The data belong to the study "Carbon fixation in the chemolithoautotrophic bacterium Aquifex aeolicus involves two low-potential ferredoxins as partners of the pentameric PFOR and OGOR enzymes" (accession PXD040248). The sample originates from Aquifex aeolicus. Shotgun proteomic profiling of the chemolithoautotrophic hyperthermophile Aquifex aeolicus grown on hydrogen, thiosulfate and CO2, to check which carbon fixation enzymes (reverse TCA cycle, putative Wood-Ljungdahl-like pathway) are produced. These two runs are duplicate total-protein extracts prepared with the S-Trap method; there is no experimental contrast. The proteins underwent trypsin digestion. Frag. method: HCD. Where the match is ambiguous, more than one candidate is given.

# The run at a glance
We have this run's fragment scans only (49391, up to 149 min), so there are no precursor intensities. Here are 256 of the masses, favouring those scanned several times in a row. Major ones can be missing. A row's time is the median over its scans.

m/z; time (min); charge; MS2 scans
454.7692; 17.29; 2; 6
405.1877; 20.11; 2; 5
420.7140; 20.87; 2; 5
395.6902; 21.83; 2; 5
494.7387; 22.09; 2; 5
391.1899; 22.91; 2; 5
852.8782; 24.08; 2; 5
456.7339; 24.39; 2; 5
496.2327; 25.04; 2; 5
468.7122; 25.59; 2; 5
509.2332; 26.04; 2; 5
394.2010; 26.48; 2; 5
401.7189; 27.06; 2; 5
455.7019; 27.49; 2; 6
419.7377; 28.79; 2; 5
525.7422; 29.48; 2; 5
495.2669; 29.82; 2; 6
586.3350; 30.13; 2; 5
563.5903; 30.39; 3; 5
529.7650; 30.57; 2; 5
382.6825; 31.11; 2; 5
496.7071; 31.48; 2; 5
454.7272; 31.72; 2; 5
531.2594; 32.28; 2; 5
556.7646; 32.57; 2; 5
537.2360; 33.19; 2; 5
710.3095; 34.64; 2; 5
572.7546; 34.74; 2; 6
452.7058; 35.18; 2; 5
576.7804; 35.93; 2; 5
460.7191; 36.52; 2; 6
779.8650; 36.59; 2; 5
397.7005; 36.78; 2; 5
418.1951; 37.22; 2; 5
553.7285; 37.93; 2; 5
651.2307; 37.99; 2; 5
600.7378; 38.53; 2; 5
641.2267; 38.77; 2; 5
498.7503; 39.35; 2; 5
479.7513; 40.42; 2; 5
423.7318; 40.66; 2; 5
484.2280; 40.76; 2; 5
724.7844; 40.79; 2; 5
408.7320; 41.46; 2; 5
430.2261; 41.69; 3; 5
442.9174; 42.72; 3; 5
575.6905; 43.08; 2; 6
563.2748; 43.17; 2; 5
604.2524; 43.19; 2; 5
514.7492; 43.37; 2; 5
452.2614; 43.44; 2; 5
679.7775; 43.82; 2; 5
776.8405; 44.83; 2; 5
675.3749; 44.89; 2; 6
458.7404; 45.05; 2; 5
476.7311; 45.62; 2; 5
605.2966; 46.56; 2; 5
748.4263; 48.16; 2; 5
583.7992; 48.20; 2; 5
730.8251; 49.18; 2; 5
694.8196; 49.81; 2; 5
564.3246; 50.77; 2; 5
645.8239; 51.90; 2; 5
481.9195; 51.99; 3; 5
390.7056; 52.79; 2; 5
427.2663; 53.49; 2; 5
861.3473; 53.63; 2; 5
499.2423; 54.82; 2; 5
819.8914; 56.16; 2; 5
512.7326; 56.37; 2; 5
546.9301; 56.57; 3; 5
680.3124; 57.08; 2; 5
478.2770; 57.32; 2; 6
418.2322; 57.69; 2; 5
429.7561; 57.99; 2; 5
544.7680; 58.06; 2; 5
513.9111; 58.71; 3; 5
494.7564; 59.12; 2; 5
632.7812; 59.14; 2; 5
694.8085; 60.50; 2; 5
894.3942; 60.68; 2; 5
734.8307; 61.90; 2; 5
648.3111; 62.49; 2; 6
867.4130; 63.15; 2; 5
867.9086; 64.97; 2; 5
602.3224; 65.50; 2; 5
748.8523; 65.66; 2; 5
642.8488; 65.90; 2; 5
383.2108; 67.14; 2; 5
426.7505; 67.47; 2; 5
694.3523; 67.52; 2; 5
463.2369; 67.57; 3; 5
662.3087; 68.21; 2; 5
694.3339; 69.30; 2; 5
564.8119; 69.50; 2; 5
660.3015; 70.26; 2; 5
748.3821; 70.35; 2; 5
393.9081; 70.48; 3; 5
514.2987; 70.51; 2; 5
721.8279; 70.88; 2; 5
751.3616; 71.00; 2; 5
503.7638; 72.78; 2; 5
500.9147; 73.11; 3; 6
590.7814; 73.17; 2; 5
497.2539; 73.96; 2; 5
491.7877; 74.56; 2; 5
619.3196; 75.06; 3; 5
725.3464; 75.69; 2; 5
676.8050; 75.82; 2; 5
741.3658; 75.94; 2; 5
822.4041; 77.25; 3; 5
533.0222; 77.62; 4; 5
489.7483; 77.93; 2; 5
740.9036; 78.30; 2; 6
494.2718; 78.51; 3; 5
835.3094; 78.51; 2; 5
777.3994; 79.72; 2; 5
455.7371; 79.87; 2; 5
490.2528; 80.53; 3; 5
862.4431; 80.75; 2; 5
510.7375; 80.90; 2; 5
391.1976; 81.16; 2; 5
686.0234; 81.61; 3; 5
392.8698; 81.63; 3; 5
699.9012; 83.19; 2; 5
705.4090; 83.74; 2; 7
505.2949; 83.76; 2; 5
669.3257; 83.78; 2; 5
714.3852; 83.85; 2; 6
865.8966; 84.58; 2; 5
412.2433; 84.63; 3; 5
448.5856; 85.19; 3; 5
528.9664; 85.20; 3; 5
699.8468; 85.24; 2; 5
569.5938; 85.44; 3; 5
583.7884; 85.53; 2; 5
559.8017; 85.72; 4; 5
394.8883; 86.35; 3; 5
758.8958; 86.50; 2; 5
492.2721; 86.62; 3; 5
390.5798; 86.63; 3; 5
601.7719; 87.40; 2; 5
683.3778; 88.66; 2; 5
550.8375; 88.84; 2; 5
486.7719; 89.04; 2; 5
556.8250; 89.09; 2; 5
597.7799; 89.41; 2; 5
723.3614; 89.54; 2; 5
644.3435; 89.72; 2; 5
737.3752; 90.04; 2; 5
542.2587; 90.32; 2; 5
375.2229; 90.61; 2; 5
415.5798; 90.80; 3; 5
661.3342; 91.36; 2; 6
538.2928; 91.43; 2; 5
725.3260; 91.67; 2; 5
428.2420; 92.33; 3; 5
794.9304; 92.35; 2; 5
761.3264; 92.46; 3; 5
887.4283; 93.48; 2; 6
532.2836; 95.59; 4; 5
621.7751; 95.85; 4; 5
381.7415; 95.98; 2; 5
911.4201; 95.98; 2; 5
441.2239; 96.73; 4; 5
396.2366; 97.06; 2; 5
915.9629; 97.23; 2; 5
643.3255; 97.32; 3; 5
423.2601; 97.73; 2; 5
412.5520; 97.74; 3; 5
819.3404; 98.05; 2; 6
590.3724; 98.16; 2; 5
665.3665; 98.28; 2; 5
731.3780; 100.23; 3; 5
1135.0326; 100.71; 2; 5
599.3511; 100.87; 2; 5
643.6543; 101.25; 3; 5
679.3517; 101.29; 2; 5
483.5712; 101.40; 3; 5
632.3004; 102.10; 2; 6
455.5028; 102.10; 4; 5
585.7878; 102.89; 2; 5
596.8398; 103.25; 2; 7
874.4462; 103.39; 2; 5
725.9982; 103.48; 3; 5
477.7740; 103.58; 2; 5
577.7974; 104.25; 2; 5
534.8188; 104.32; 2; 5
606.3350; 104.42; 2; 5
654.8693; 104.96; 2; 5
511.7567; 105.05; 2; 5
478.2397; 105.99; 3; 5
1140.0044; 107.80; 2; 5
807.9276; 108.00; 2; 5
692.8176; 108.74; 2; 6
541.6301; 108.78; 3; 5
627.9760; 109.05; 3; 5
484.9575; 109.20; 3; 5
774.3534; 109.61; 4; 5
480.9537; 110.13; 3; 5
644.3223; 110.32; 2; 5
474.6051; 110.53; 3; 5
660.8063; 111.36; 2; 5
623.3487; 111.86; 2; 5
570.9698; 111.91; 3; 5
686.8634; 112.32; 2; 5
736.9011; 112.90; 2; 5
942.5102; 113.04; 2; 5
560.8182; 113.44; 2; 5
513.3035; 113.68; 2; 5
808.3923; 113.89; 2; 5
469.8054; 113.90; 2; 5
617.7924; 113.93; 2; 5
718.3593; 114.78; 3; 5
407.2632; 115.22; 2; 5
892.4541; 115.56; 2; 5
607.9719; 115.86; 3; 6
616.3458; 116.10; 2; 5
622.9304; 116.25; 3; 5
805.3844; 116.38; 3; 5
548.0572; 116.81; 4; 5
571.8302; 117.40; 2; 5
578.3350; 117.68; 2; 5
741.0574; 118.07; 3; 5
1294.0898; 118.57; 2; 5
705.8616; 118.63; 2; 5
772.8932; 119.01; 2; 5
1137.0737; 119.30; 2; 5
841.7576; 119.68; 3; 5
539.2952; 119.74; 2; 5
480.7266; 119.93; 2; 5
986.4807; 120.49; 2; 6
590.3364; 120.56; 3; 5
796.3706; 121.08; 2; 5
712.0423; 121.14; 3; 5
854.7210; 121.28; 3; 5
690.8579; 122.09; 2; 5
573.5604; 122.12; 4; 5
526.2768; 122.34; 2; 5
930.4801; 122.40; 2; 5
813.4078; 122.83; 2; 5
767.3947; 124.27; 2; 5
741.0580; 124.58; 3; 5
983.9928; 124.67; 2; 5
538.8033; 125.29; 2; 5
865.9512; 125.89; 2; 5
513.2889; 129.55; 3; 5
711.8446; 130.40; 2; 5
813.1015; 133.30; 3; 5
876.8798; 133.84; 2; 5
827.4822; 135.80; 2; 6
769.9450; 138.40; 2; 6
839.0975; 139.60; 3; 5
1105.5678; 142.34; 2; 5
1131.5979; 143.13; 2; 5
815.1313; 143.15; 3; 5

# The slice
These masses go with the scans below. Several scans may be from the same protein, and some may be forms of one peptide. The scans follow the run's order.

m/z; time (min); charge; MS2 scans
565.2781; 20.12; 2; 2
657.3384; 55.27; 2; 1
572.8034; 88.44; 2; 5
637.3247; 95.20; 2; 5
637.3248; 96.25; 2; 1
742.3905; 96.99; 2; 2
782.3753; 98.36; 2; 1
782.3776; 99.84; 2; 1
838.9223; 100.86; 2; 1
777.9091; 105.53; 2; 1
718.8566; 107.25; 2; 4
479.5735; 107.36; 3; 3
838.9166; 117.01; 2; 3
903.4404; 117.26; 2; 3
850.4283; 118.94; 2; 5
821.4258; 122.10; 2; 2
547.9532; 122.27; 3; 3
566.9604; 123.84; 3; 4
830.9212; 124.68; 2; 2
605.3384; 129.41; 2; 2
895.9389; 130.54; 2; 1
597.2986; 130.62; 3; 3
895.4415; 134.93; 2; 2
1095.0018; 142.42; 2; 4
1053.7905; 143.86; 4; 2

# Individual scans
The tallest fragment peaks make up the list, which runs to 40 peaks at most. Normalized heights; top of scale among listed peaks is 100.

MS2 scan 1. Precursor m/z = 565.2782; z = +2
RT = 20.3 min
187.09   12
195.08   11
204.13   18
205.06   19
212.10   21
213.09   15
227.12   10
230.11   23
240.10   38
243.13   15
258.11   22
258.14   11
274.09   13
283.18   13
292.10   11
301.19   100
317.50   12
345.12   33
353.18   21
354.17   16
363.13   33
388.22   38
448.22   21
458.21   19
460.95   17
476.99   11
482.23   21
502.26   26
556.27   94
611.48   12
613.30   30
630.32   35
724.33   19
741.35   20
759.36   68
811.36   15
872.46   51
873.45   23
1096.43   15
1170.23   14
Labelled peaks: 204.13 = y2, 301.19 = y3, 388.22 = y4, 502.26 = y5, 630.32 = y6, 759.36 = y7, 872.46 = y8, 258.11 = b2, 283.18 = y3-H2O, 613.30 = y6-NH3, 741.35 = y7-H2O, 240.10 = b2-H2O, 353.18 = b3-H2O, 354.17 = b3-NH3, 482.23 = b4-H2O, 724.33 = b6-H2O, 811.36 = b7-H2O, 230.11 = a2, 556.27 = precursor-H2O++, 243.13 = int. EL
Potential peptides:
  QELEQNSPGK (confidence 0.99)
Protein: Elongation factor Tu (tufA, O66429)

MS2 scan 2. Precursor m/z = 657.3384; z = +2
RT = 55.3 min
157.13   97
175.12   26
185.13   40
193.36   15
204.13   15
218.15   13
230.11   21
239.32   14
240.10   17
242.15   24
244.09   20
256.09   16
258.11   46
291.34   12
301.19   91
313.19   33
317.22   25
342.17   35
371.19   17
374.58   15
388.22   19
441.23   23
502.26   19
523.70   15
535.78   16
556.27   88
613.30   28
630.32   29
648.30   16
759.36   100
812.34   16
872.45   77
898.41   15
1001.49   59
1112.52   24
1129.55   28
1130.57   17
Relative to scan 1, this peptide measures about 184.12 Da heavier. Shared peaks include scan 1's y2, y3, y4, y5, y6, y7 and y8.
Labelled peaks: 204.13 = y2, 301.19 = y3, 388.22 = y4, 502.26 = y5, 630.32 = y6, 759.36 = y7, 872.45 = y8, 1001.49 = y9, 1129.55 = y10, 185.13 = b2, 313.19 = b3, 371.19 = y4-NH3, 613.30 = y6-NH3, 1112.52 = y10-NH3, 556.27 = y10-H2O++, 157.13 = a2, 230.11 = int. QE-CO, 240.10 = int. QE-H2O, 242.15 = int. LQ, 258.11 = int. QE
Potential peptides:
  ALQELEQNSPGK (confidence 0.99)
Protein: Elongation factor Tu (tufA, O66429)

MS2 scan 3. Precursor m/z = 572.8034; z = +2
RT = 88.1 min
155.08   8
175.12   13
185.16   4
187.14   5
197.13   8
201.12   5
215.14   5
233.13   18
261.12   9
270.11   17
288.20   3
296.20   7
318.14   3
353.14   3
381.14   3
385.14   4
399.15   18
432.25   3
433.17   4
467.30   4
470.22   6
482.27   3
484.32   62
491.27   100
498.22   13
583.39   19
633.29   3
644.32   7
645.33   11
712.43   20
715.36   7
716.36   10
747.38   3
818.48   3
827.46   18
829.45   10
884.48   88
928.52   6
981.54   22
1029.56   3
Labelled peaks: 175.12 = y1, 288.20 = y2, 484.32 = y4, 583.39 = y5, 712.43 = y6, 827.46 = y7, 884.48 = y8, 981.54 = y9, 491.27 = y9++, 261.12 = b2, 318.14 = b3, 433.17 = b4, 467.30 = y4-NH3, 482.27 = y9-H2O++, 233.13 = a2, 155.08 = int. PG, 197.13 = int. VP, 270.11 = int. PGD, 296.20 = int. VPV, 399.15 = int. PGDE, 498.22 = int. PGDEV
Potential peptides:
  YPGDEVPVIR (confidence 0.99)
Protein: Elongation factor Tu (tufA, O66429)

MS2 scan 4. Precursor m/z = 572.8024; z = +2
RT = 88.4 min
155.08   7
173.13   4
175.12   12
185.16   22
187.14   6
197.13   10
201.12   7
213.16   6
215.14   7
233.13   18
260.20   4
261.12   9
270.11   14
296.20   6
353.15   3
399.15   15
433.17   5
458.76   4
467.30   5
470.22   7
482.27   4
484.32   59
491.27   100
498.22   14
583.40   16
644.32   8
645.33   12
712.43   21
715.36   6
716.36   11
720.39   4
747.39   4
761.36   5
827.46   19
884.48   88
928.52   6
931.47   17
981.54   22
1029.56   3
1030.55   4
Same precursor as scan 3 and at about the same time. Shared peaks include that scan's y1, y4, y5, y6, y7, y8, y9 and y9++.
Labelled peaks: 175.12 = y1, 484.32 = y4, 583.40 = y5, 712.43 = y6, 827.46 = y7, 884.48 = y8, 981.54 = y9, 491.27 = y9++, 261.12 = b2, 433.17 = b4, 467.30 = y4-NH3, 482.27 = y9-H2O++, 233.13 = a2, 155.08 = int. PG, 185.16 = int. VI-CO, 197.13 = int. VP, 213.16 = int. VI, 270.11 = int. PGD, 296.20 = int. VPV, 399.15 = int. PGDE, 498.22 = int. PGDEV
Potential peptides:
  YPGDEVPVIR (confidence 0.99)
Protein: Elongation factor Tu (tufA, O66429)

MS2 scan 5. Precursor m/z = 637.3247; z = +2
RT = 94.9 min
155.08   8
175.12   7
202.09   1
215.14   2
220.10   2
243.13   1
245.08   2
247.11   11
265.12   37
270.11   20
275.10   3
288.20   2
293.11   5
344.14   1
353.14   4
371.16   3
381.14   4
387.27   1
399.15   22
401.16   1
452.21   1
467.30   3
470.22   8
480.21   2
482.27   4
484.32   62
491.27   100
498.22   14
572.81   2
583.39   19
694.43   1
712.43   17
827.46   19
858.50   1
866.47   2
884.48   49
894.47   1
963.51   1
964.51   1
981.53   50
Relative to scan 3, this peptide measures about 129.04 Da heavier. Recurring here: that scan's y2, y4, y5, y6, y7, y8, y9 and y9++.
Labelled peaks: 175.12 = y1, 288.20 = y2, 387.27 = y3, 484.32 = y4, 583.39 = y5, 712.43 = y6, 827.46 = y7, 884.48 = y8, 981.53 = y9, 491.27 = y9++, 572.81 = y10++, 293.11 = b2, 467.30 = y4-NH3, 694.43 = y6-H2O, 866.47 = y8-H2O, 964.51 = y9-NH3, 482.27 = y9-H2O++, 275.10 = b2-H2O, 265.12 = a2, 155.08 = int. PG, 245.08 = int. DE, 270.11 = int. PGD, 344.14 = int. DEV, 399.15 = int. PGDE, 401.16 = int. GDEV, 498.22 = int. PGDEV
Potential peptides:
  EYPGDEVPVIR (confidence 0.99)
Protein: Elongation factor Tu (tufA, O66429)

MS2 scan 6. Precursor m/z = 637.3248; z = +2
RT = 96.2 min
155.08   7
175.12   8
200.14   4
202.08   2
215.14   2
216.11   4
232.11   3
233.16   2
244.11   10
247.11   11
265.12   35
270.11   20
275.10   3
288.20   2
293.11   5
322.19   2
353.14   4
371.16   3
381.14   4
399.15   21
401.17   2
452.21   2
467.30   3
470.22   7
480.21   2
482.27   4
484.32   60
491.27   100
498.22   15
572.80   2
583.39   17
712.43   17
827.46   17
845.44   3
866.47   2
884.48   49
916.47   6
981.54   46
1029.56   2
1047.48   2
Same precursor as scan 5. Recurring here: scan 5's y4, y5, y6, y7, y8, y9, y9++ and y10++.
Labelled peaks: 175.12 = y1, 288.20 = y2, 484.32 = y4, 583.39 = y5, 712.43 = y6, 827.46 = y7, 884.48 = y8, 981.54 = y9, 491.27 = y9++, 572.80 = y10++, 293.11 = b2, 467.30 = y4-NH3, 866.47 = y8-H2O, 482.27 = y9-H2O++, 275.10 = b2-H2O, 265.12 = a2, 155.08 = int. PG, 270.11 = int. PGD, 399.15 = int. PGDE, 401.17 = int. GDEV, 498.22 = int. PGDEV
Potential peptides:
  EYPGDEVPVIR (confidence 0.99)
Protein: Elongation factor Tu (tufA, O66429)

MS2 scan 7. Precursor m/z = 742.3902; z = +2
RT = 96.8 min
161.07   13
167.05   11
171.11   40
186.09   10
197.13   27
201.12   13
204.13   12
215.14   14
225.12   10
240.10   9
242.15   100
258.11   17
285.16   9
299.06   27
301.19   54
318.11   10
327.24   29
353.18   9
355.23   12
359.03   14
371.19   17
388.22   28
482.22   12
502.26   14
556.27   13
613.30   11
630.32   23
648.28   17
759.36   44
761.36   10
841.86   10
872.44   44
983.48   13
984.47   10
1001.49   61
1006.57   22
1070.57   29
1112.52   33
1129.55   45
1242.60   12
Against scan 2, this peptide measures about 170.10 Da heavier. Recurring here: scan 2's y3, y4, y5, y6, y7, y8, y9 and y10. Moved by the same mass: that scan's b2 to 355.23 (b4 here).
Labelled peaks: 204.13 = y2, 301.19 = y3, 388.22 = y4, 502.26 = y5, 630.32 = y6, 759.36 = y7, 872.44 = y8, 1001.49 = y9, 1129.55 = y10, 171.11 = b2, 242.15 = b3, 355.23 = b4, 371.19 = y4-NH3, 983.48 = y9-H2O, 984.47 = y9-NH3, 1112.52 = y10-NH3, 556.27 = y10-H2O++, 327.24 = a4, 240.10 = int. QE-H2O, 258.11 = int. QE
Potential peptides:
  LGALQELEQNSPGK (confidence 0.99)
Protein: Elongation factor Tu (tufA, O66429)

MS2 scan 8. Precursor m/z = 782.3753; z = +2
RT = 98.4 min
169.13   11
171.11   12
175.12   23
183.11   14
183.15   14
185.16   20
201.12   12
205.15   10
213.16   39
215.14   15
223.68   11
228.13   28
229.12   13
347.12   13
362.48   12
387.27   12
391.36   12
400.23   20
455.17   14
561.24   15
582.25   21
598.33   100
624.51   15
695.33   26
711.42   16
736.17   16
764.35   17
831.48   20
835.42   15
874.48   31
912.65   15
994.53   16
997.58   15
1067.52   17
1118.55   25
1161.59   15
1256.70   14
Labelled peaks: 175.12 = y1, 400.23 = y3, 598.33 = y5, 874.48 = y7, 1118.55 = y9, 228.13 = b2, 561.24 = b5
Potential peptides:
  LNAM[Oxidation]DEYIPTPQR (confidence 0.99)
Protein: Elongation factor Tu (tufA, O66429)

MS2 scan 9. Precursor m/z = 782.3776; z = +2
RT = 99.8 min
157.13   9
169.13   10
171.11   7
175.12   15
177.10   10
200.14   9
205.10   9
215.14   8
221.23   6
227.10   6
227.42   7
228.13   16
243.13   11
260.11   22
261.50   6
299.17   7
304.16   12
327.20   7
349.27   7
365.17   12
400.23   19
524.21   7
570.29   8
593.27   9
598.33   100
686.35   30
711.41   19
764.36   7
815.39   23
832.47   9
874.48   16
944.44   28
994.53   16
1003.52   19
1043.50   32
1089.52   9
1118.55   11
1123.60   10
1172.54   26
Same precursor as scan 8. Recurring here: that scan's b2, y1, y3, y5, y7 and y9.
Labelled peaks: 175.12 = y1, 400.23 = y3, 598.33 = y5, 711.41 = y6, 874.48 = y7, 1003.52 = y8, 1118.55 = y9, 228.13 = b2, 299.17 = b3, 200.14 = a2
Potential peptides:
  LNAM[Oxidation]DEYIPTPQR (confidence 0.99)
Protein: Elongation factor Tu (tufA, O66429)

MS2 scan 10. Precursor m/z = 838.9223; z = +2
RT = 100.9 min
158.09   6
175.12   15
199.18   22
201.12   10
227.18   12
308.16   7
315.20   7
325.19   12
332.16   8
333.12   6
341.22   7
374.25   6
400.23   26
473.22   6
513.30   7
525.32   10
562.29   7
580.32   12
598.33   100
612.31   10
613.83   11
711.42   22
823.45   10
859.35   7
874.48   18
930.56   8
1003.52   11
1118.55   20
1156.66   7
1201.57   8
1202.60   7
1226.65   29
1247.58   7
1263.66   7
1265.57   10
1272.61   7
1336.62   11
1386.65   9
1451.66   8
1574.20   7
Compared with scan 9, this peptide measures about 113.09 Da heavier. The peaks in common include that scan's y1, y3, y5, y6, y7, y8 and y9. Shifted by that mass: scan 9's b2 to 341.22 (b3 here).
Labelled peaks: 175.12 = y1, 400.23 = y3, 598.33 = y5, 711.42 = y6, 874.48 = y7, 1003.52 = y8, 1118.55 = y9, 1265.57 = y10, 1336.62 = y11, 227.18 = b2, 341.22 = b3, 158.09 = y1-NH3, 580.32 = y5-H2O, 1247.58 = y10-H2O, 199.18 = a2, 333.12 = int. NAM[Oxidation]
Potential peptides:
  LLNAM[Oxidation]DEYIPTPQR (confidence 0.99)
Protein: Elongation factor Tu (tufA, O66429)

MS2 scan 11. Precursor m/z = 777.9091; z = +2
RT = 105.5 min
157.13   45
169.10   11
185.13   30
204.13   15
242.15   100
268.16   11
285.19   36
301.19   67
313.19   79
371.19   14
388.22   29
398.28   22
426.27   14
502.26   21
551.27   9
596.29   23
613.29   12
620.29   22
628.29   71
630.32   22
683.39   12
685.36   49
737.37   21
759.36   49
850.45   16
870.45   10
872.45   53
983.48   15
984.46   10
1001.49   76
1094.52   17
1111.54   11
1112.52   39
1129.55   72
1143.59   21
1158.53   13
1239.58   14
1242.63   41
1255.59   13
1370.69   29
Relative to scan 7, the neutral mass is about 71.04 Da heavier. Recurring here: that scan's y3, y4, y5, y6, y7, y8, y9 and y10. Shifted by that mass: that scan's b2 to 242.15 (b3 here), b3 to 313.19 (b4 here), b4 to 426.27 (b5 here).
Labelled peaks: 204.13 = y2, 301.19 = y3, 388.22 = y4, 502.26 = y5, 630.32 = y6, 759.36 = y7, 872.45 = y8, 1001.49 = y9, 1129.55 = y10, 1242.63 = y11, 1370.69 = y13, 185.13 = b2, 242.15 = b3, 313.19 = b4, 426.27 = b5, 371.19 = y4-NH3, 613.29 = y6-NH3, 983.48 = y9-H2O, 984.46 = y9-NH3, 1111.54 = y10-H2O, 1112.52 = y10-NH3, 157.13 = a2, 285.19 = a4, 398.28 = a5
Potential peptides:
  ALGALQELEQNSPGK (confidence 0.99)
Protein: Elongation factor Tu (tufA, O66429)

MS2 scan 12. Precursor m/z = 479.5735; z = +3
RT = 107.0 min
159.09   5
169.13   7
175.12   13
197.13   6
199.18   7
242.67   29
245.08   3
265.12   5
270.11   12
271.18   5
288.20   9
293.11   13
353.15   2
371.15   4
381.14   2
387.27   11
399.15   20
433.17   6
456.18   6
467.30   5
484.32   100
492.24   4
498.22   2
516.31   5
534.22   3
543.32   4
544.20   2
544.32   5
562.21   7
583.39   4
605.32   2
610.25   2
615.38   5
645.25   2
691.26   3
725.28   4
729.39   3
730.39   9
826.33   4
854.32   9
Relative to scan 6, this peptide measures about 163.06 Da heavier. Shared peaks include scan 6's y1, y2, y4 and y5. Shifted by that mass: scan 6's b2 to 456.18 (b3 here).
Labelled peaks: 175.12 = y1, 288.20 = y2, 387.27 = y3, 484.32 = y4, 242.67 = y4++, 583.39 = y5, 293.11 = b2, 456.18 = b3, 610.25 = b5, 725.28 = b6, 854.32 = b7, 271.18 = y2-NH3, 467.30 = y4-NH3, 265.12 = a2, 826.33 = a7, 169.13 = int. VP-CO, 197.13 = int. VP, 245.08 = int. DE, 270.11 = int. PGD, 399.15 = int. PGDE, 433.17 = int. YPGD, 498.22 = int. PGDEV
Potential peptides:
  YEYPGDEVPVIR (confidence 0.99)
Protein: Elongation factor Tu (tufA, O66429)

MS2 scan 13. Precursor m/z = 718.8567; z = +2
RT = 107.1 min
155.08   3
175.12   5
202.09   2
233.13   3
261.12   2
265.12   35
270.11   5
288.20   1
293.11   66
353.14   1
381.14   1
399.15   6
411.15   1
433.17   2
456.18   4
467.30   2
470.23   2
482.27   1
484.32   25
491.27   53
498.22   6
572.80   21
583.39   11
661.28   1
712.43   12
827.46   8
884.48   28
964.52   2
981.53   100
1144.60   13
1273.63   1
Same neutral mass as scan 12, at another charge and at about the same time. The peaks in common include that scan's b2, b3, y1, y2, y4 and y5.
Labelled peaks: 175.12 = y1, 288.20 = y2, 484.32 = y4, 583.39 = y5, 712.43 = y6, 827.46 = y7, 884.48 = y8, 981.53 = y9, 491.27 = y9++, 1144.60 = y10, 572.80 = y10++, 1273.63 = y11, 293.11 = b2, 456.18 = b3, 467.30 = y4-NH3, 964.52 = y9-NH3, 482.27 = y9-H2O++, 265.12 = a2, 155.08 = int. PG, 233.13 = int. YP-CO, 261.12 = int. YP, 270.11 = int. PGD, 399.15 = int. PGDE, 433.17 = int. YPGD, 498.22 = int. PGDEV
Potential peptides:
  YEYPGDEVPVIR (confidence 0.99)
Protein: Elongation factor Tu (tufA, O66429)

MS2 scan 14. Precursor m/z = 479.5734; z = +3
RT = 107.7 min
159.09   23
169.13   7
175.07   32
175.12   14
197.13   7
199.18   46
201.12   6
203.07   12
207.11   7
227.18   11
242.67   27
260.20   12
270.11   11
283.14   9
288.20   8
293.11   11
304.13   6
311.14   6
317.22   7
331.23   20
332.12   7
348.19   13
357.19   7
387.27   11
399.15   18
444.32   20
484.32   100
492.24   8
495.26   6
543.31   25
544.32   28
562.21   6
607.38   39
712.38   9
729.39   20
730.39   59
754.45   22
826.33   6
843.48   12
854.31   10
The same precursor as scan 12. Shared peaks include scan 12's b2, b7, y1, y2, y3, y4 and y4++.
Labelled peaks: 175.12 = y1, 288.20 = y2, 387.27 = y3, 484.32 = y4, 242.67 = y4++, 293.11 = b2, 854.31 = b7, 826.33 = a7, 270.11 = int. PGD, 399.15 = int. PGDE
Potential peptides:
  YEYPGDEVPVIR (confidence 0.99)
Protein: Elongation factor Tu (tufA, O66429)

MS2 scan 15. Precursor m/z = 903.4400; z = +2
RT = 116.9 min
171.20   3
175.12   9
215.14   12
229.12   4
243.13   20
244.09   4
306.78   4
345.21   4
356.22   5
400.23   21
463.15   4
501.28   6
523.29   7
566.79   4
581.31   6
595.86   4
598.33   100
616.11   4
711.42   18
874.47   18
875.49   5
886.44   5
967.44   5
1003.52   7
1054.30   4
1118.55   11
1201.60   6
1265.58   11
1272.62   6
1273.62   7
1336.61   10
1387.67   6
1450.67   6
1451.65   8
Relative to scan 10, the neutral mass is about 129.04 Da heavier. Recurring here: scan 10's y3, y5, y6, y7, y8, y9, y10 and y11. Shifted by that mass: that scan's b2 to 356.22 (b3 here).
Labelled peaks: 175.12 = y1, 400.23 = y3, 501.28 = y4, 598.33 = y5, 711.42 = y6, 874.47 = y7, 1003.52 = y8, 1118.55 = y9, 1265.58 = y10, 1336.61 = y11, 1450.67 = y12, 243.13 = b2, 356.22 = b3, 581.31 = y5-NH3, 1272.62 = y11-CH4SO, 523.29 = b5-H2O, 215.14 = a2, 463.15 = int. AM[Oxidation]DE, 1273.62 = y11-CH4SO M+1
Potential peptides:
  ELLNAM[Oxidation]DEYIPTPQR (confidence 0.99)
Protein: Elongation factor Tu (tufA, O66429)

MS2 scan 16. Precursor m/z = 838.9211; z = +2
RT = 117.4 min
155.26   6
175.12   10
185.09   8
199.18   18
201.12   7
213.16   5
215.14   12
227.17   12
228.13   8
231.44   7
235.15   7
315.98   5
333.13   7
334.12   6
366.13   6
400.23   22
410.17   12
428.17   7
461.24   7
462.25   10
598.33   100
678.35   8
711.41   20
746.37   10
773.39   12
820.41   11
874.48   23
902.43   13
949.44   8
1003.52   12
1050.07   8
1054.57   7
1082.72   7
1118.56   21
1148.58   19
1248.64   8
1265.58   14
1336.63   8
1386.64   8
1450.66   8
Same precursor as scan 10, but 17 min later. Shared peaks include scan 10's y3, y5, y6, y7, y8, y9, y10 and y11.
Labelled peaks: 175.12 = y1, 400.23 = y3, 598.33 = y5, 711.41 = y6, 874.48 = y7, 1003.52 = y8, 1118.56 = y9, 1265.58 = y10, 1336.63 = y11, 1450.66 = y12, 227.17 = b2, 199.18 = a2, 228.13 = int. LN
Potential peptides:
  LLNAM[Oxidation]DEYIPTPQR (confidence 0.99)
Protein: Elongation factor Tu (tufA, O66429)

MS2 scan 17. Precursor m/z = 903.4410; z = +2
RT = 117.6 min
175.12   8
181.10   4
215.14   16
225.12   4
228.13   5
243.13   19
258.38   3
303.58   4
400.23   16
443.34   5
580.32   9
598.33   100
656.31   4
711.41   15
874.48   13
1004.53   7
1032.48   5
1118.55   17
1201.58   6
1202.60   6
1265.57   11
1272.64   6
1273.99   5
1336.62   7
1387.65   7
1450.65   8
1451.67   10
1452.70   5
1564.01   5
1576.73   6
The same precursor as scan 15. Recurring here: scan 15's y3, y5, y6, y7, y9, y10, y11 and y12.
Labelled peaks: 175.12 = y1, 400.23 = y3, 598.33 = y5, 711.41 = y6, 874.48 = y7, 1118.55 = y9, 1265.57 = y10, 1336.62 = y11, 1450.65 = y12, 243.13 = b2, 580.32 = y5-H2O, 1201.58 = y10-CH4SO, 225.12 = b2-H2O, 215.14 = a2, 228.13 = int. LN, 1202.60 = y10-CH4SO M+1
Potential peptides:
  ELLNAM[Oxidation]DEYIPTPQR (confidence 0.99)
Protein: Elongation factor Tu (tufA, O66429)

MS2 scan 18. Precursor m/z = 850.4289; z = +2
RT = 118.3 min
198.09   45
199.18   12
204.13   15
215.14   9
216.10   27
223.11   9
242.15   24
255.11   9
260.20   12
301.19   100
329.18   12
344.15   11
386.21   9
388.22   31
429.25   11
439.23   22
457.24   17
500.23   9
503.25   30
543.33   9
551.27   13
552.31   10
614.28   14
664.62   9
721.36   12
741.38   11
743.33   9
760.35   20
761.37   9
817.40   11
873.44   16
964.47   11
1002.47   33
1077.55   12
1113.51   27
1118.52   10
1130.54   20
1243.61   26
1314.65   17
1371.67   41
Against scan 11, this peptide measures about 145.04 Da heavier. Shared peaks include that scan's y2, y3 and y4.
Labelled peaks: 204.13 = y2, 301.19 = y3, 388.22 = y4, 503.25 = y5, 760.35 = y7, 873.44 = y8, 1002.47 = y9, 1130.54 = y10, 1243.61 = y11, 1314.65 = y12, 1371.67 = y13, 216.10 = b3, 329.18 = b4, 386.21 = b5, 457.24 = b6, 614.28 = y6-NH3, 743.33 = y7-NH3, 1113.51 = y10-NH3, 198.09 = b3-H2O, 439.23 = b6-H2O, 552.31 = b7-H2O, 429.25 = a6, 242.15 = int. LQ, 500.23 = int. QELE
Potential peptides:
  GSALGALQELEQN[Deamidated]SPGK (confidence 0.99)
Protein: Elongation factor Tu (tufA, O66429)

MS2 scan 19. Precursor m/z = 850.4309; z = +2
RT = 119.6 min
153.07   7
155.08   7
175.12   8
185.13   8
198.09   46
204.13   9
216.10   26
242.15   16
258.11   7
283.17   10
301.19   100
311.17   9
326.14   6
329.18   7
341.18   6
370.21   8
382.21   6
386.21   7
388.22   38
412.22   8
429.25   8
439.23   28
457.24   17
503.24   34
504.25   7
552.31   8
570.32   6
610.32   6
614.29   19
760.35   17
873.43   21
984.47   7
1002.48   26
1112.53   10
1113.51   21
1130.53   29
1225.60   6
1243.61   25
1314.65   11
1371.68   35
The same precursor as scan 18. The peaks in common include that scan's y5, y7, y8, y9, y10, y11, y12 and y13.
Labelled peaks: 204.13 = y2, 301.19 = y3, 388.22 = y4, 503.24 = y5, 760.35 = y7, 873.43 = y8, 1002.48 = y9, 1130.53 = y10, 1243.61 = y11, 1314.65 = y12, 1371.68 = y13, 216.10 = b3, 329.18 = b4, 386.21 = b5, 457.24 = b6, 570.32 = b7, 283.17 = y3-H2O, 370.21 = y4-H2O, 614.29 = y6-NH3, 984.47 = y9-H2O, 1112.53 = y10-H2O, 1113.51 = y10-NH3, 1225.60 = y11-H2O, 198.09 = b3-H2O, 311.17 = b4-H2O, 439.23 = b6-H2O, 552.31 = b7-H2O, 429.25 = a6, 155.08 = int. PG, 185.13 = int. AL, 242.15 = int. LQ, 258.11 = int. QE
Potential peptides:
  GSALGALQELEQN[Deamidated]SPGK (confidence 0.99)
Protein: Elongation factor Tu (tufA, O66429)

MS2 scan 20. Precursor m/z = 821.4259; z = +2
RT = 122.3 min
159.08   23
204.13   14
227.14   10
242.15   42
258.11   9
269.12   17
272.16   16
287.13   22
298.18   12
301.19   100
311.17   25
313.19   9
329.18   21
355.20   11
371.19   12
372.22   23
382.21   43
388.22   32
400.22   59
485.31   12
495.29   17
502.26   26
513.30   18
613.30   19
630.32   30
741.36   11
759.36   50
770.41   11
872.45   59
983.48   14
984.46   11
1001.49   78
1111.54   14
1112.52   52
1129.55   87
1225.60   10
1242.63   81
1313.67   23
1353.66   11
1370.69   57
Against scan 11, this peptide measures about 87.03 Da heavier. Recurring here: scan 11's y5, y6, y7, y8, y9, y10, y11 and y13. Shifted by that mass: that scan's b2 to 272.16 (b3 here), b3 to 329.18 (b4 here), b4 to 400.22 (b5 here), b5 to 513.30 (b6 here).
Labelled peaks: 204.13 = y2, 301.19 = y3, 388.22 = y4, 502.26 = y5, 630.32 = y6, 759.36 = y7, 872.45 = y8, 1001.49 = y9, 1129.55 = y10, 1242.63 = y11, 1313.67 = y12, 1370.69 = y13, 159.08 = b2, 272.16 = b3, 329.18 = b4, 400.22 = b5, 513.30 = b6, 770.41 = b8, 371.19 = y4-NH3, 613.30 = y6-NH3, 983.48 = y9-H2O, 984.46 = y9-NH3, 1111.54 = y10-H2O, 1112.52 = y10-NH3, 1225.60 = y11-NH3, 1353.66 = y13-NH3, 311.17 = b4-H2O, 382.21 = b5-H2O, 495.29 = b6-H2O, 372.22 = a5, 485.31 = a6, 242.15 = int. LQ, 258.11 = int. QE, 313.19 = int. ALQ
Potential peptides:
  SALGALQELEQNSPGK (confidence 0.99)
Protein: Elongation factor Tu (tufA, O66429)

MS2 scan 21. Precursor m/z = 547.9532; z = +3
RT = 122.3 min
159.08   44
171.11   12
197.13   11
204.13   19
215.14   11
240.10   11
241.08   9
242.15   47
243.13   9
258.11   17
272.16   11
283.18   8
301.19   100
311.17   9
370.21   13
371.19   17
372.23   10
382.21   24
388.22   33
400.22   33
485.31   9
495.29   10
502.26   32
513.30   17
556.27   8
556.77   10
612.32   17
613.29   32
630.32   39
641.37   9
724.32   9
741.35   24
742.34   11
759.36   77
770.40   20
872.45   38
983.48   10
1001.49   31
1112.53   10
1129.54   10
The same neutral mass as scan 20, at another charge and at about the same time. Shared peaks include that scan's y3, y4, y5, y6, y7, y8, y9 and y10.
Labelled peaks: 204.13 = y2, 301.19 = y3, 388.22 = y4, 502.26 = y5, 630.32 = y6, 759.36 = y7, 872.45 = y8, 1001.49 = y9, 1129.54 = y10, 159.08 = b2, 272.16 = b3, 400.22 = b5, 513.30 = b6, 770.40 = b8, 283.18 = y3-H2O, 370.21 = y4-H2O, 371.19 = y4-NH3, 613.29 = y6-NH3, 741.35 = y7-H2O, 742.34 = y7-NH3, 983.48 = y9-H2O, 1112.53 = y10-NH3, 556.27 = y10-H2O++, 311.17 = b4-H2O, 382.21 = b5-H2O, 495.29 = b6-H2O, 372.23 = a5, 485.31 = a6, 171.11 = int. LG, 215.14 = int. EL-CO, 240.10 = int. QE-H2O, 242.15 = int. LQ, 243.13 = int. EL, 258.11 = int. QE, 556.77 = y10-H2O++ M+1
Potential peptides:
  SALGALQELEQNSPGK (confidence 0.99)
Protein: Elongation factor Tu (tufA, O66429)

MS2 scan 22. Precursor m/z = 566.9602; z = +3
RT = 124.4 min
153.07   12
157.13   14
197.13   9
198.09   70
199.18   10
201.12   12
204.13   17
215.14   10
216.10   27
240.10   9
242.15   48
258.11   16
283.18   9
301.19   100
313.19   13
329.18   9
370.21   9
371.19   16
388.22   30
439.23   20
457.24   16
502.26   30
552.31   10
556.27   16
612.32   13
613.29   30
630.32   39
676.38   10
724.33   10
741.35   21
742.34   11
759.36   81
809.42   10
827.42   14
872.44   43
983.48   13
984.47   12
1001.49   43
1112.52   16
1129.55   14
Relative to scan 18, this peptide measures about 0.98 Da lighter. Shared peaks include that scan's b3, b4, b6, y2, y3 and y4. Moved by the same mass: scan 18's y5 to 502.26, y7 to 759.36, y8 to 872.44, y9 to 1001.49, y10 to 1129.55.
Labelled peaks: 204.13 = y2, 301.19 = y3, 388.22 = y4, 502.26 = y5, 630.32 = y6, 759.36 = y7, 872.44 = y8, 1001.49 = y9, 1129.55 = y10, 216.10 = b3, 329.18 = b4, 457.24 = b6, 827.42 = b9, 283.18 = y3-H2O, 370.21 = y4-H2O, 371.19 = y4-NH3, 613.29 = y6-NH3, 741.35 = y7-H2O, 983.48 = y9-H2O, 984.47 = y9-NH3, 1112.52 = y10-NH3, 556.27 = y10-H2O++, 198.09 = b3-H2O, 439.23 = b6-H2O, 552.31 = b7-H2O, 809.42 = b9-H2O, 240.10 = int. QE-H2O, 242.15 = int. LQ, 258.11 = int. QE, 313.19 = int. ALQ
Potential peptides:
  GSALGALQELEQNSPGK (confidence 0.99)
Protein: Elongation factor Tu (tufA, O66429)

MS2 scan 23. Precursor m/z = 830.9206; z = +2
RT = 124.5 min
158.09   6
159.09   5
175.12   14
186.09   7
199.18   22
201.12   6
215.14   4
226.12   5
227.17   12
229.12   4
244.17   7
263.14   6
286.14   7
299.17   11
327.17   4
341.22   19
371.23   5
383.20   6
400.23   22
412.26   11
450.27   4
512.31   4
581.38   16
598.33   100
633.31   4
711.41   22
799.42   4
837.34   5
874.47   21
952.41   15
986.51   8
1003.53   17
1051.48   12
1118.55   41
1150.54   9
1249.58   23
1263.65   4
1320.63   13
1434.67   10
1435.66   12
Relative to scan 16, this peptide measures about 16.00 Da lighter. The peaks in common include scan 16's b2, y1, y3, y5, y6, y7, y8 and y9. Shifted by that mass: that scan's y10 to 1249.58, y11 to 1320.63, y12 to 1434.67.
Labelled peaks: 175.12 = y1, 400.23 = y3, 598.33 = y5, 711.41 = y6, 874.47 = y7, 1003.53 = y8, 1118.55 = y9, 1249.58 = y10, 1320.63 = y11, 1434.67 = y12, 227.17 = b2, 341.22 = b3, 412.26 = b4, 158.09 = y1-NH3, 383.20 = y3-NH3, 199.18 = a2, 186.09 = int. NA, 226.12 = int. PQ, 299.17 = int. LNA, 327.17 = int. TPQ
Potential peptides:
  LLNAMDEYIPTPQR (confidence 0.99)
Protein: Elongation factor Tu (tufA, O66429)

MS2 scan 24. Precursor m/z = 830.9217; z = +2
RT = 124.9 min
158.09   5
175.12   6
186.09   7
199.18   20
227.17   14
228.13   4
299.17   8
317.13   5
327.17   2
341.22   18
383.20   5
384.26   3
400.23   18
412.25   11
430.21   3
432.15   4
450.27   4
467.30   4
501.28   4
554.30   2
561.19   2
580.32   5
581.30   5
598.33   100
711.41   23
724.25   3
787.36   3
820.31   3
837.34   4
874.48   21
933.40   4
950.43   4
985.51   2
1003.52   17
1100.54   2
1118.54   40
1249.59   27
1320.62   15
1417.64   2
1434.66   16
Same precursor as scan 23 and at about the same time. Recurring here: scan 23's y5, y6, y7, y8, y9, y10, y11 and y12.
Labelled peaks: 175.12 = y1, 400.23 = y3, 501.28 = y4, 598.33 = y5, 711.41 = y6, 874.48 = y7, 1003.52 = y8, 1118.54 = y9, 1249.59 = y10, 1320.62 = y11, 1434.66 = y12, 227.17 = b2, 341.22 = b3, 412.25 = b4, 787.36 = b7, 950.43 = b8, 158.09 = y1-NH3, 383.20 = y3-NH3, 580.32 = y5-H2O, 581.30 = y5-NH3, 985.51 = y8-H2O, 1100.54 = y9-H2O, 1417.64 = y12-NH3, 933.40 = b8-NH3, 199.18 = a2, 384.26 = a4, 186.09 = int. NA, 228.13 = int. LN, 299.17 = int. LNA, 317.13 = int. NAM, 327.17 = int. TPQ, 430.21 = int. LNAM, 432.15 = int. NAMD
Potential peptides:
  LLNAMDEYIPTPQR (confidence 0.99)
Protein: Elongation factor Tu (tufA, O66429)

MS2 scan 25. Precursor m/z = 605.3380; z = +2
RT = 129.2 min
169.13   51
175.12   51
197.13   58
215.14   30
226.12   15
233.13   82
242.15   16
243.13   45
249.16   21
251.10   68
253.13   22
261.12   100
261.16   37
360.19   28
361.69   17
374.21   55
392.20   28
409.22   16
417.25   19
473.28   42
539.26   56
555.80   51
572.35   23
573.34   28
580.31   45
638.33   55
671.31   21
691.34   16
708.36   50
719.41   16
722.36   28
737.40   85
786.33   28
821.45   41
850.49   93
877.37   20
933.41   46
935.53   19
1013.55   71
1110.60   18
Labelled peaks: 261.16 = y2, 392.20 = y3, 539.26 = y4, 638.33 = y5, 737.40 = y6, 850.49 = y7, 1013.55 = y8, 1110.60 = y9, 555.80 = y9++, 197.13 = b2, 360.19 = b3, 473.28 = b4, 572.35 = b5, 169.13 = a2, 233.13 = int. PY-CO, 261.12 = int. PY, 374.21 = int. PYI, 719.41 = int. PYIVVF
Potential peptides:
  VPYIVVFMNK (confidence 0.99)
Protein: Elongation factor Tu (tufA, O66429)

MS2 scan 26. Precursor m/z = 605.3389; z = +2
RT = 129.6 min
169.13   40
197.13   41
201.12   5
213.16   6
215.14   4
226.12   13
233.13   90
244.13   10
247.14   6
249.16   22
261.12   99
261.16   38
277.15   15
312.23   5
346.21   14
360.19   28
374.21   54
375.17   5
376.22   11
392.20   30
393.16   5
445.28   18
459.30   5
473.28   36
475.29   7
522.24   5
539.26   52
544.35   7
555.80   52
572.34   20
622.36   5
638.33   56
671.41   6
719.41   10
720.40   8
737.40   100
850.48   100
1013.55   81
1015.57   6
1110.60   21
The same precursor as scan 25 and at about the same time. Recurring here: scan 25's y3, y4, y5, y6, y7, y8, y9 and y9++.
Labelled peaks: 261.16 = y2, 392.20 = y3, 539.26 = y4, 638.33 = y5, 737.40 = y6, 850.48 = y7, 1013.55 = y8, 1110.60 = y9, 555.80 = y9++, 197.13 = b2, 360.19 = b3, 473.28 = b4, 572.34 = b5, 671.41 = b6, 244.13 = y2-NH3, 375.17 = y3-NH3, 522.24 = y4-NH3, 169.13 = a2, 445.28 = a4, 544.35 = a5, 213.16 = int. IV, 233.13 = int. PY-CO, 247.14 = int. VF, 249.16 = int. YI-CO, 261.12 = int. PY, 277.15 = int. YI, 312.23 = int. IVV, 346.21 = int. VVF, 374.21 = int. PYI, 376.22 = int. YIV, 475.29 = int. YIVV, 719.41 = int. PYIVVF
Potential peptides:
  VPYIVVFMNK (confidence 0.99)
Protein: Elongation factor Tu (tufA, O66429)

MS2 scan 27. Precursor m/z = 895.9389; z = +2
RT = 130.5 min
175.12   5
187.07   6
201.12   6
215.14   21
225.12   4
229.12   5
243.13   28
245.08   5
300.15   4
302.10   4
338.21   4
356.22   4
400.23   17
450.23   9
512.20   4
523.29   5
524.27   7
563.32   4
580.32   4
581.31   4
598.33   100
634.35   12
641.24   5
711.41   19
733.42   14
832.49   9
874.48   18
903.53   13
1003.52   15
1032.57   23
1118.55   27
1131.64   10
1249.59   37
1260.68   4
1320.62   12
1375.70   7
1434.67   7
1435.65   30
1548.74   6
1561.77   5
Compared with scan 15, the neutral mass is about 15.00 Da lighter. Recurring here: that scan's b3, y1, y3, y5, y6, y7, y8 and y9. Moved by the same mass: scan 15's y12 to 1435.65.
Labelled peaks: 175.12 = y1, 400.23 = y3, 598.33 = y5, 711.41 = y6, 874.48 = y7, 1003.52 = y8, 1118.55 = y9, 1249.59 = y10, 1320.62 = y11, 1435.65 = y12, 1548.74 = y13, 243.13 = b2, 356.22 = b3, 580.32 = y5-H2O, 581.31 = y5-NH3, 225.12 = b2-H2O, 338.21 = b3-H2O, 524.27 = b5-H2O, 215.14 = a2, 187.07 = int. N[Deamidated]A, 201.12 = int. LN[Deamidated]-CO, 229.12 = int. LN[Deamidated], 245.08 = int. DE, 300.15 = int. LN[Deamidated]A
Potential peptides:
  ELLN[Deamidated]AMDEYIPTPQR (confidence 0.65)
  ELLNAMDEYIPTPQR with an M+1 precursor (confidence 0.30)
Either deamidation, or the instrument picked a heavier isotope.
Protein: Elongation factor Tu (tufA, O66429)

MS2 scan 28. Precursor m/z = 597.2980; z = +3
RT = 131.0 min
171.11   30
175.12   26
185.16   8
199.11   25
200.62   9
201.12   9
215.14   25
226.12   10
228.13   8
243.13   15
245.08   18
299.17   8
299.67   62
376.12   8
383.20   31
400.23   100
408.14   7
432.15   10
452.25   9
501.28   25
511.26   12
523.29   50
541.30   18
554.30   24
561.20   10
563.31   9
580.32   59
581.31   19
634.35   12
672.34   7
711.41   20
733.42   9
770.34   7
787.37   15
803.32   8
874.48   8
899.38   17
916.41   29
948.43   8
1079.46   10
Relative to scan 15, this peptide measures about 15.99 Da lighter. Shared peaks include scan 15's b2, y1, y3, y4, y6 and y7.
Labelled peaks: 175.12 = y1, 400.23 = y3, 200.62 = y3++, 501.28 = y4, 299.67 = y5++, 711.41 = y6, 874.48 = y7, 243.13 = b2, 541.30 = b5, 672.34 = b6, 787.37 = b7, 916.41 = b8, 1079.46 = b9, 383.20 = y3-NH3, 580.32 = y5-H2O, 452.25 = b4-H2O, 523.29 = b5-H2O, 770.34 = b7-NH3, 899.38 = b8-NH3, 215.14 = a2, 171.11 = int. PT-CO, 199.11 = int. PT, 226.12 = int. PQ, 228.13 = int. LN, 245.08 = int. DE, 299.17 = int. LNA, 376.12 = int. MDE, 408.14 = int. DEY, 432.15 = int. NAMD
Potential peptides:
  ELLNAMDEYIPTPQR (confidence 0.99)
Protein: Elongation factor Tu (tufA, O66429)

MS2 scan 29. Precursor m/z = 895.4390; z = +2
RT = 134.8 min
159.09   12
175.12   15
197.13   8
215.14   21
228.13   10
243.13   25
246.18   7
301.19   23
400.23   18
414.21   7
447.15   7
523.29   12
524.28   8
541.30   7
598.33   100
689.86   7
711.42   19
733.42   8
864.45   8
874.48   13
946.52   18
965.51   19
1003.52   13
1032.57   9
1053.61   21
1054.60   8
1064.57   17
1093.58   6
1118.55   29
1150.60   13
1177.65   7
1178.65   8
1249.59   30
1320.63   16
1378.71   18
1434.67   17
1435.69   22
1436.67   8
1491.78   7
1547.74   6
The same neutral mass as scan 28, at another charge, but 4 min later. Shared peaks include that scan's b2, b5, y1, y3, y6 and y7.
Labelled peaks: 175.12 = y1, 400.23 = y3, 598.33 = y5, 711.42 = y6, 874.48 = y7, 1003.52 = y8, 1118.55 = y9, 1249.59 = y10, 1320.63 = y11, 1434.67 = y12, 243.13 = b2, 541.30 = b5, 523.29 = b5-H2O, 215.14 = a2, 228.13 = int. LN, 447.15 = int. AMDE
Potential peptides:
  ELLNAMDEYIPTPQR (confidence 0.99)
Protein: Elongation factor Tu (tufA, O66429)

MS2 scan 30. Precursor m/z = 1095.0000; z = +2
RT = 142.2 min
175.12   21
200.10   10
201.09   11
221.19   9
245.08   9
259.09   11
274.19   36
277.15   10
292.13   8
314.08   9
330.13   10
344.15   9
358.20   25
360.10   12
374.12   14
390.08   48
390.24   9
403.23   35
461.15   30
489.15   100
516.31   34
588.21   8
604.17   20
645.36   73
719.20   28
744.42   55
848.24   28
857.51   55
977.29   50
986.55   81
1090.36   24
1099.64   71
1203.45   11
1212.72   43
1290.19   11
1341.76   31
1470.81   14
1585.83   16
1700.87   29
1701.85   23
Labelled peaks: 175.12 = y1, 274.19 = y2, 403.23 = y3, 516.31 = y4, 645.36 = y5, 744.42 = y6, 857.51 = y7, 986.55 = y8, 1099.64 = y9, 1212.72 = y10, 1341.76 = y11, 1470.81 = y12, 1585.83 = y13, 1700.87 = y14, 390.08 = b3, 489.15 = b4, 604.17 = b5, 719.20 = b6, 848.24 = b7, 977.29 = b8, 1090.36 = b9, 1203.45 = b10, 461.15 = a4, 245.08 = int. DE, 259.09 = int. EE, 330.13 = int. VDD, 360.10 = int. DDE, 374.12 = int. DEE
Potential peptides:
  C[Pyro-carbamidomethyl]DMVDDEELLELVELEVR (confidence 0.70)
  another sequence or form (confidence 0.30)
Protein: Elongation factor Tu (tufA, O66429), if the peptide is right

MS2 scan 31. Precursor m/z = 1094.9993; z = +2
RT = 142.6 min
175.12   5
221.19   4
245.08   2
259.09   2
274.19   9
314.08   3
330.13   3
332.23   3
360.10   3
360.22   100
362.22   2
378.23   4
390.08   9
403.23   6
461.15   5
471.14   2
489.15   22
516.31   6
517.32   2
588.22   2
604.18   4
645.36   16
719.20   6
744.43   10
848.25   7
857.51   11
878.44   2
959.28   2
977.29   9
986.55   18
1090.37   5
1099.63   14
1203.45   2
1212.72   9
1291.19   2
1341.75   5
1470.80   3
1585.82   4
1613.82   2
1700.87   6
Labelled peaks: 175.12 = y1, 274.19 = y2, 403.23 = y3, 516.31 = y4, 645.36 = y5, 744.43 = y6, 857.51 = y7, 986.55 = y8, 1099.63 = y9, 1212.72 = y10, 1470.80 = y12, 1585.82 = y13, 1700.87 = y14, 390.08 = b3, 489.15 = b4, 604.18 = b5, 719.20 = b6, 848.25 = b7, 977.29 = b8, 1090.37 = b9, 1203.45 = b10, 471.14 = b4-H2O, 959.28 = b8-H2O, 461.15 = a4, 245.08 = int. DE, 259.09 = int. EE, 330.13 = int. VDD, 360.10 = int. DDE
Potential peptides:
  C[Pyro-carbamidomethyl]DMVDDEELLELVELEVR (confidence 0.70)
  another sequence or form (confidence 0.30)
Protein: Elongation factor Tu (tufA, O66429), if the peptide is right

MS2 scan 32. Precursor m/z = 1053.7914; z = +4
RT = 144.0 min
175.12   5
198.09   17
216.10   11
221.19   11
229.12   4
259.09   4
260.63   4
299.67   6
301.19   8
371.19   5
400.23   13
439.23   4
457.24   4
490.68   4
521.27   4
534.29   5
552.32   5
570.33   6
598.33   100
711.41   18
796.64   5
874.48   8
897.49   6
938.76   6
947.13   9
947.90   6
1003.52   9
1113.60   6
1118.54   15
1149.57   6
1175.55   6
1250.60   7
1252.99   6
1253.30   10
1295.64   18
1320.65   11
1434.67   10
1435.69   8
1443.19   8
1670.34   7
Compared with scan 28, this peptide measures about 2422.26 Da heavier. The peaks in common include scan 28's y1, y3, y5++, y6 and y7.
Labelled peaks: 175.12 = y1, 400.23 = y3, 598.33 = y5, 299.67 = y5++, 711.41 = y6, 874.48 = y7, 1003.52 = y8, 1118.54 = y9, 1434.67 = y12, 216.10 = b3, 457.24 = b6, 570.33 = b7, 198.09 = b3-H2O, 439.23 = b6-H2O, 552.32 = b7-H2O, 229.12 = int. VE, 371.19 = int. LQE
Potential peptides:
  GSALGALQELEQNSPGKWVESIKELLNAMDEYIPTPQR (confidence 0.90)
Protein: Elongation factor Tu (tufA, O66429)

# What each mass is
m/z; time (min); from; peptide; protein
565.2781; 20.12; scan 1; QELEQNSPGK; tufA
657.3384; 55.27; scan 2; ALQELEQNSPGK; tufA
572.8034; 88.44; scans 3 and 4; YPGDEVPVIR; tufA
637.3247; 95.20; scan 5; EYPGDEVPVIR; tufA
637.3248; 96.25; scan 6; EYPGDEVPVIR; tufA
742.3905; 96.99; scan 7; LGALQELEQNSPGK; tufA
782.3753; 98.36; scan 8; LNAM[Oxidation]DEYIPTPQR; tufA
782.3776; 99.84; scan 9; LNAM[Oxidation]DEYIPTPQR; tufA
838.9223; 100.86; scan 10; LLNAM[Oxidation]DEYIPTPQR; tufA
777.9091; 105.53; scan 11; ALGALQELEQNSPGK; tufA
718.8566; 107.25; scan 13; YEYPGDEVPVIR; tufA
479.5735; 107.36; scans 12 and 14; YEYPGDEVPVIR; tufA
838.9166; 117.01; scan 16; LLNAM[Oxidation]DEYIPTPQR; tufA
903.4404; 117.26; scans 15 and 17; ELLNAM[Oxidation]DEYIPTPQR; tufA
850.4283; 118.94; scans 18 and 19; GSALGALQELEQN[Deamidated]SPGK; tufA
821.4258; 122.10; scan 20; SALGALQELEQNSPGK; tufA
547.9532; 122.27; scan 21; SALGALQELEQNSPGK; tufA
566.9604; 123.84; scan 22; GSALGALQELEQNSPGK; tufA
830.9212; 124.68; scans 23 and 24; LLNAMDEYIPTPQR; tufA
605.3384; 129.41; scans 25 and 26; VPYIVVFMNK; tufA
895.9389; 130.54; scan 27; ELLN[Deamidated]AMDEYIPTPQR (uncertain); tufA
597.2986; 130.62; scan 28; ELLNAMDEYIPTPQR; tufA
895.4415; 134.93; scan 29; ELLNAMDEYIPTPQR; tufA
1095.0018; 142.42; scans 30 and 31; C[Pyro-carbamidomethyl]DMVDDEELLELVELEVR (uncertain); tufA, if the peptide is right
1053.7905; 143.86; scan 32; GSALGALQELEQNSPGKWVESIKELLNAMDEYIPTPQR; tufA

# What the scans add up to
- Scans 1, 2, 3, 4, 5, 6, 7, 8, 9, 10, 11, 12, 13, 14, 15, 16, 17, 18, 19, 20, 21, 22, 23, 24, 25, 26, 27, 28, 29 and 32: 14 peptides of Elongation factor Tu (tufA, O66429). These scans cover residues 132-141 and 165-214 of its 405 residues. Scans 30 and 31 may belong here too.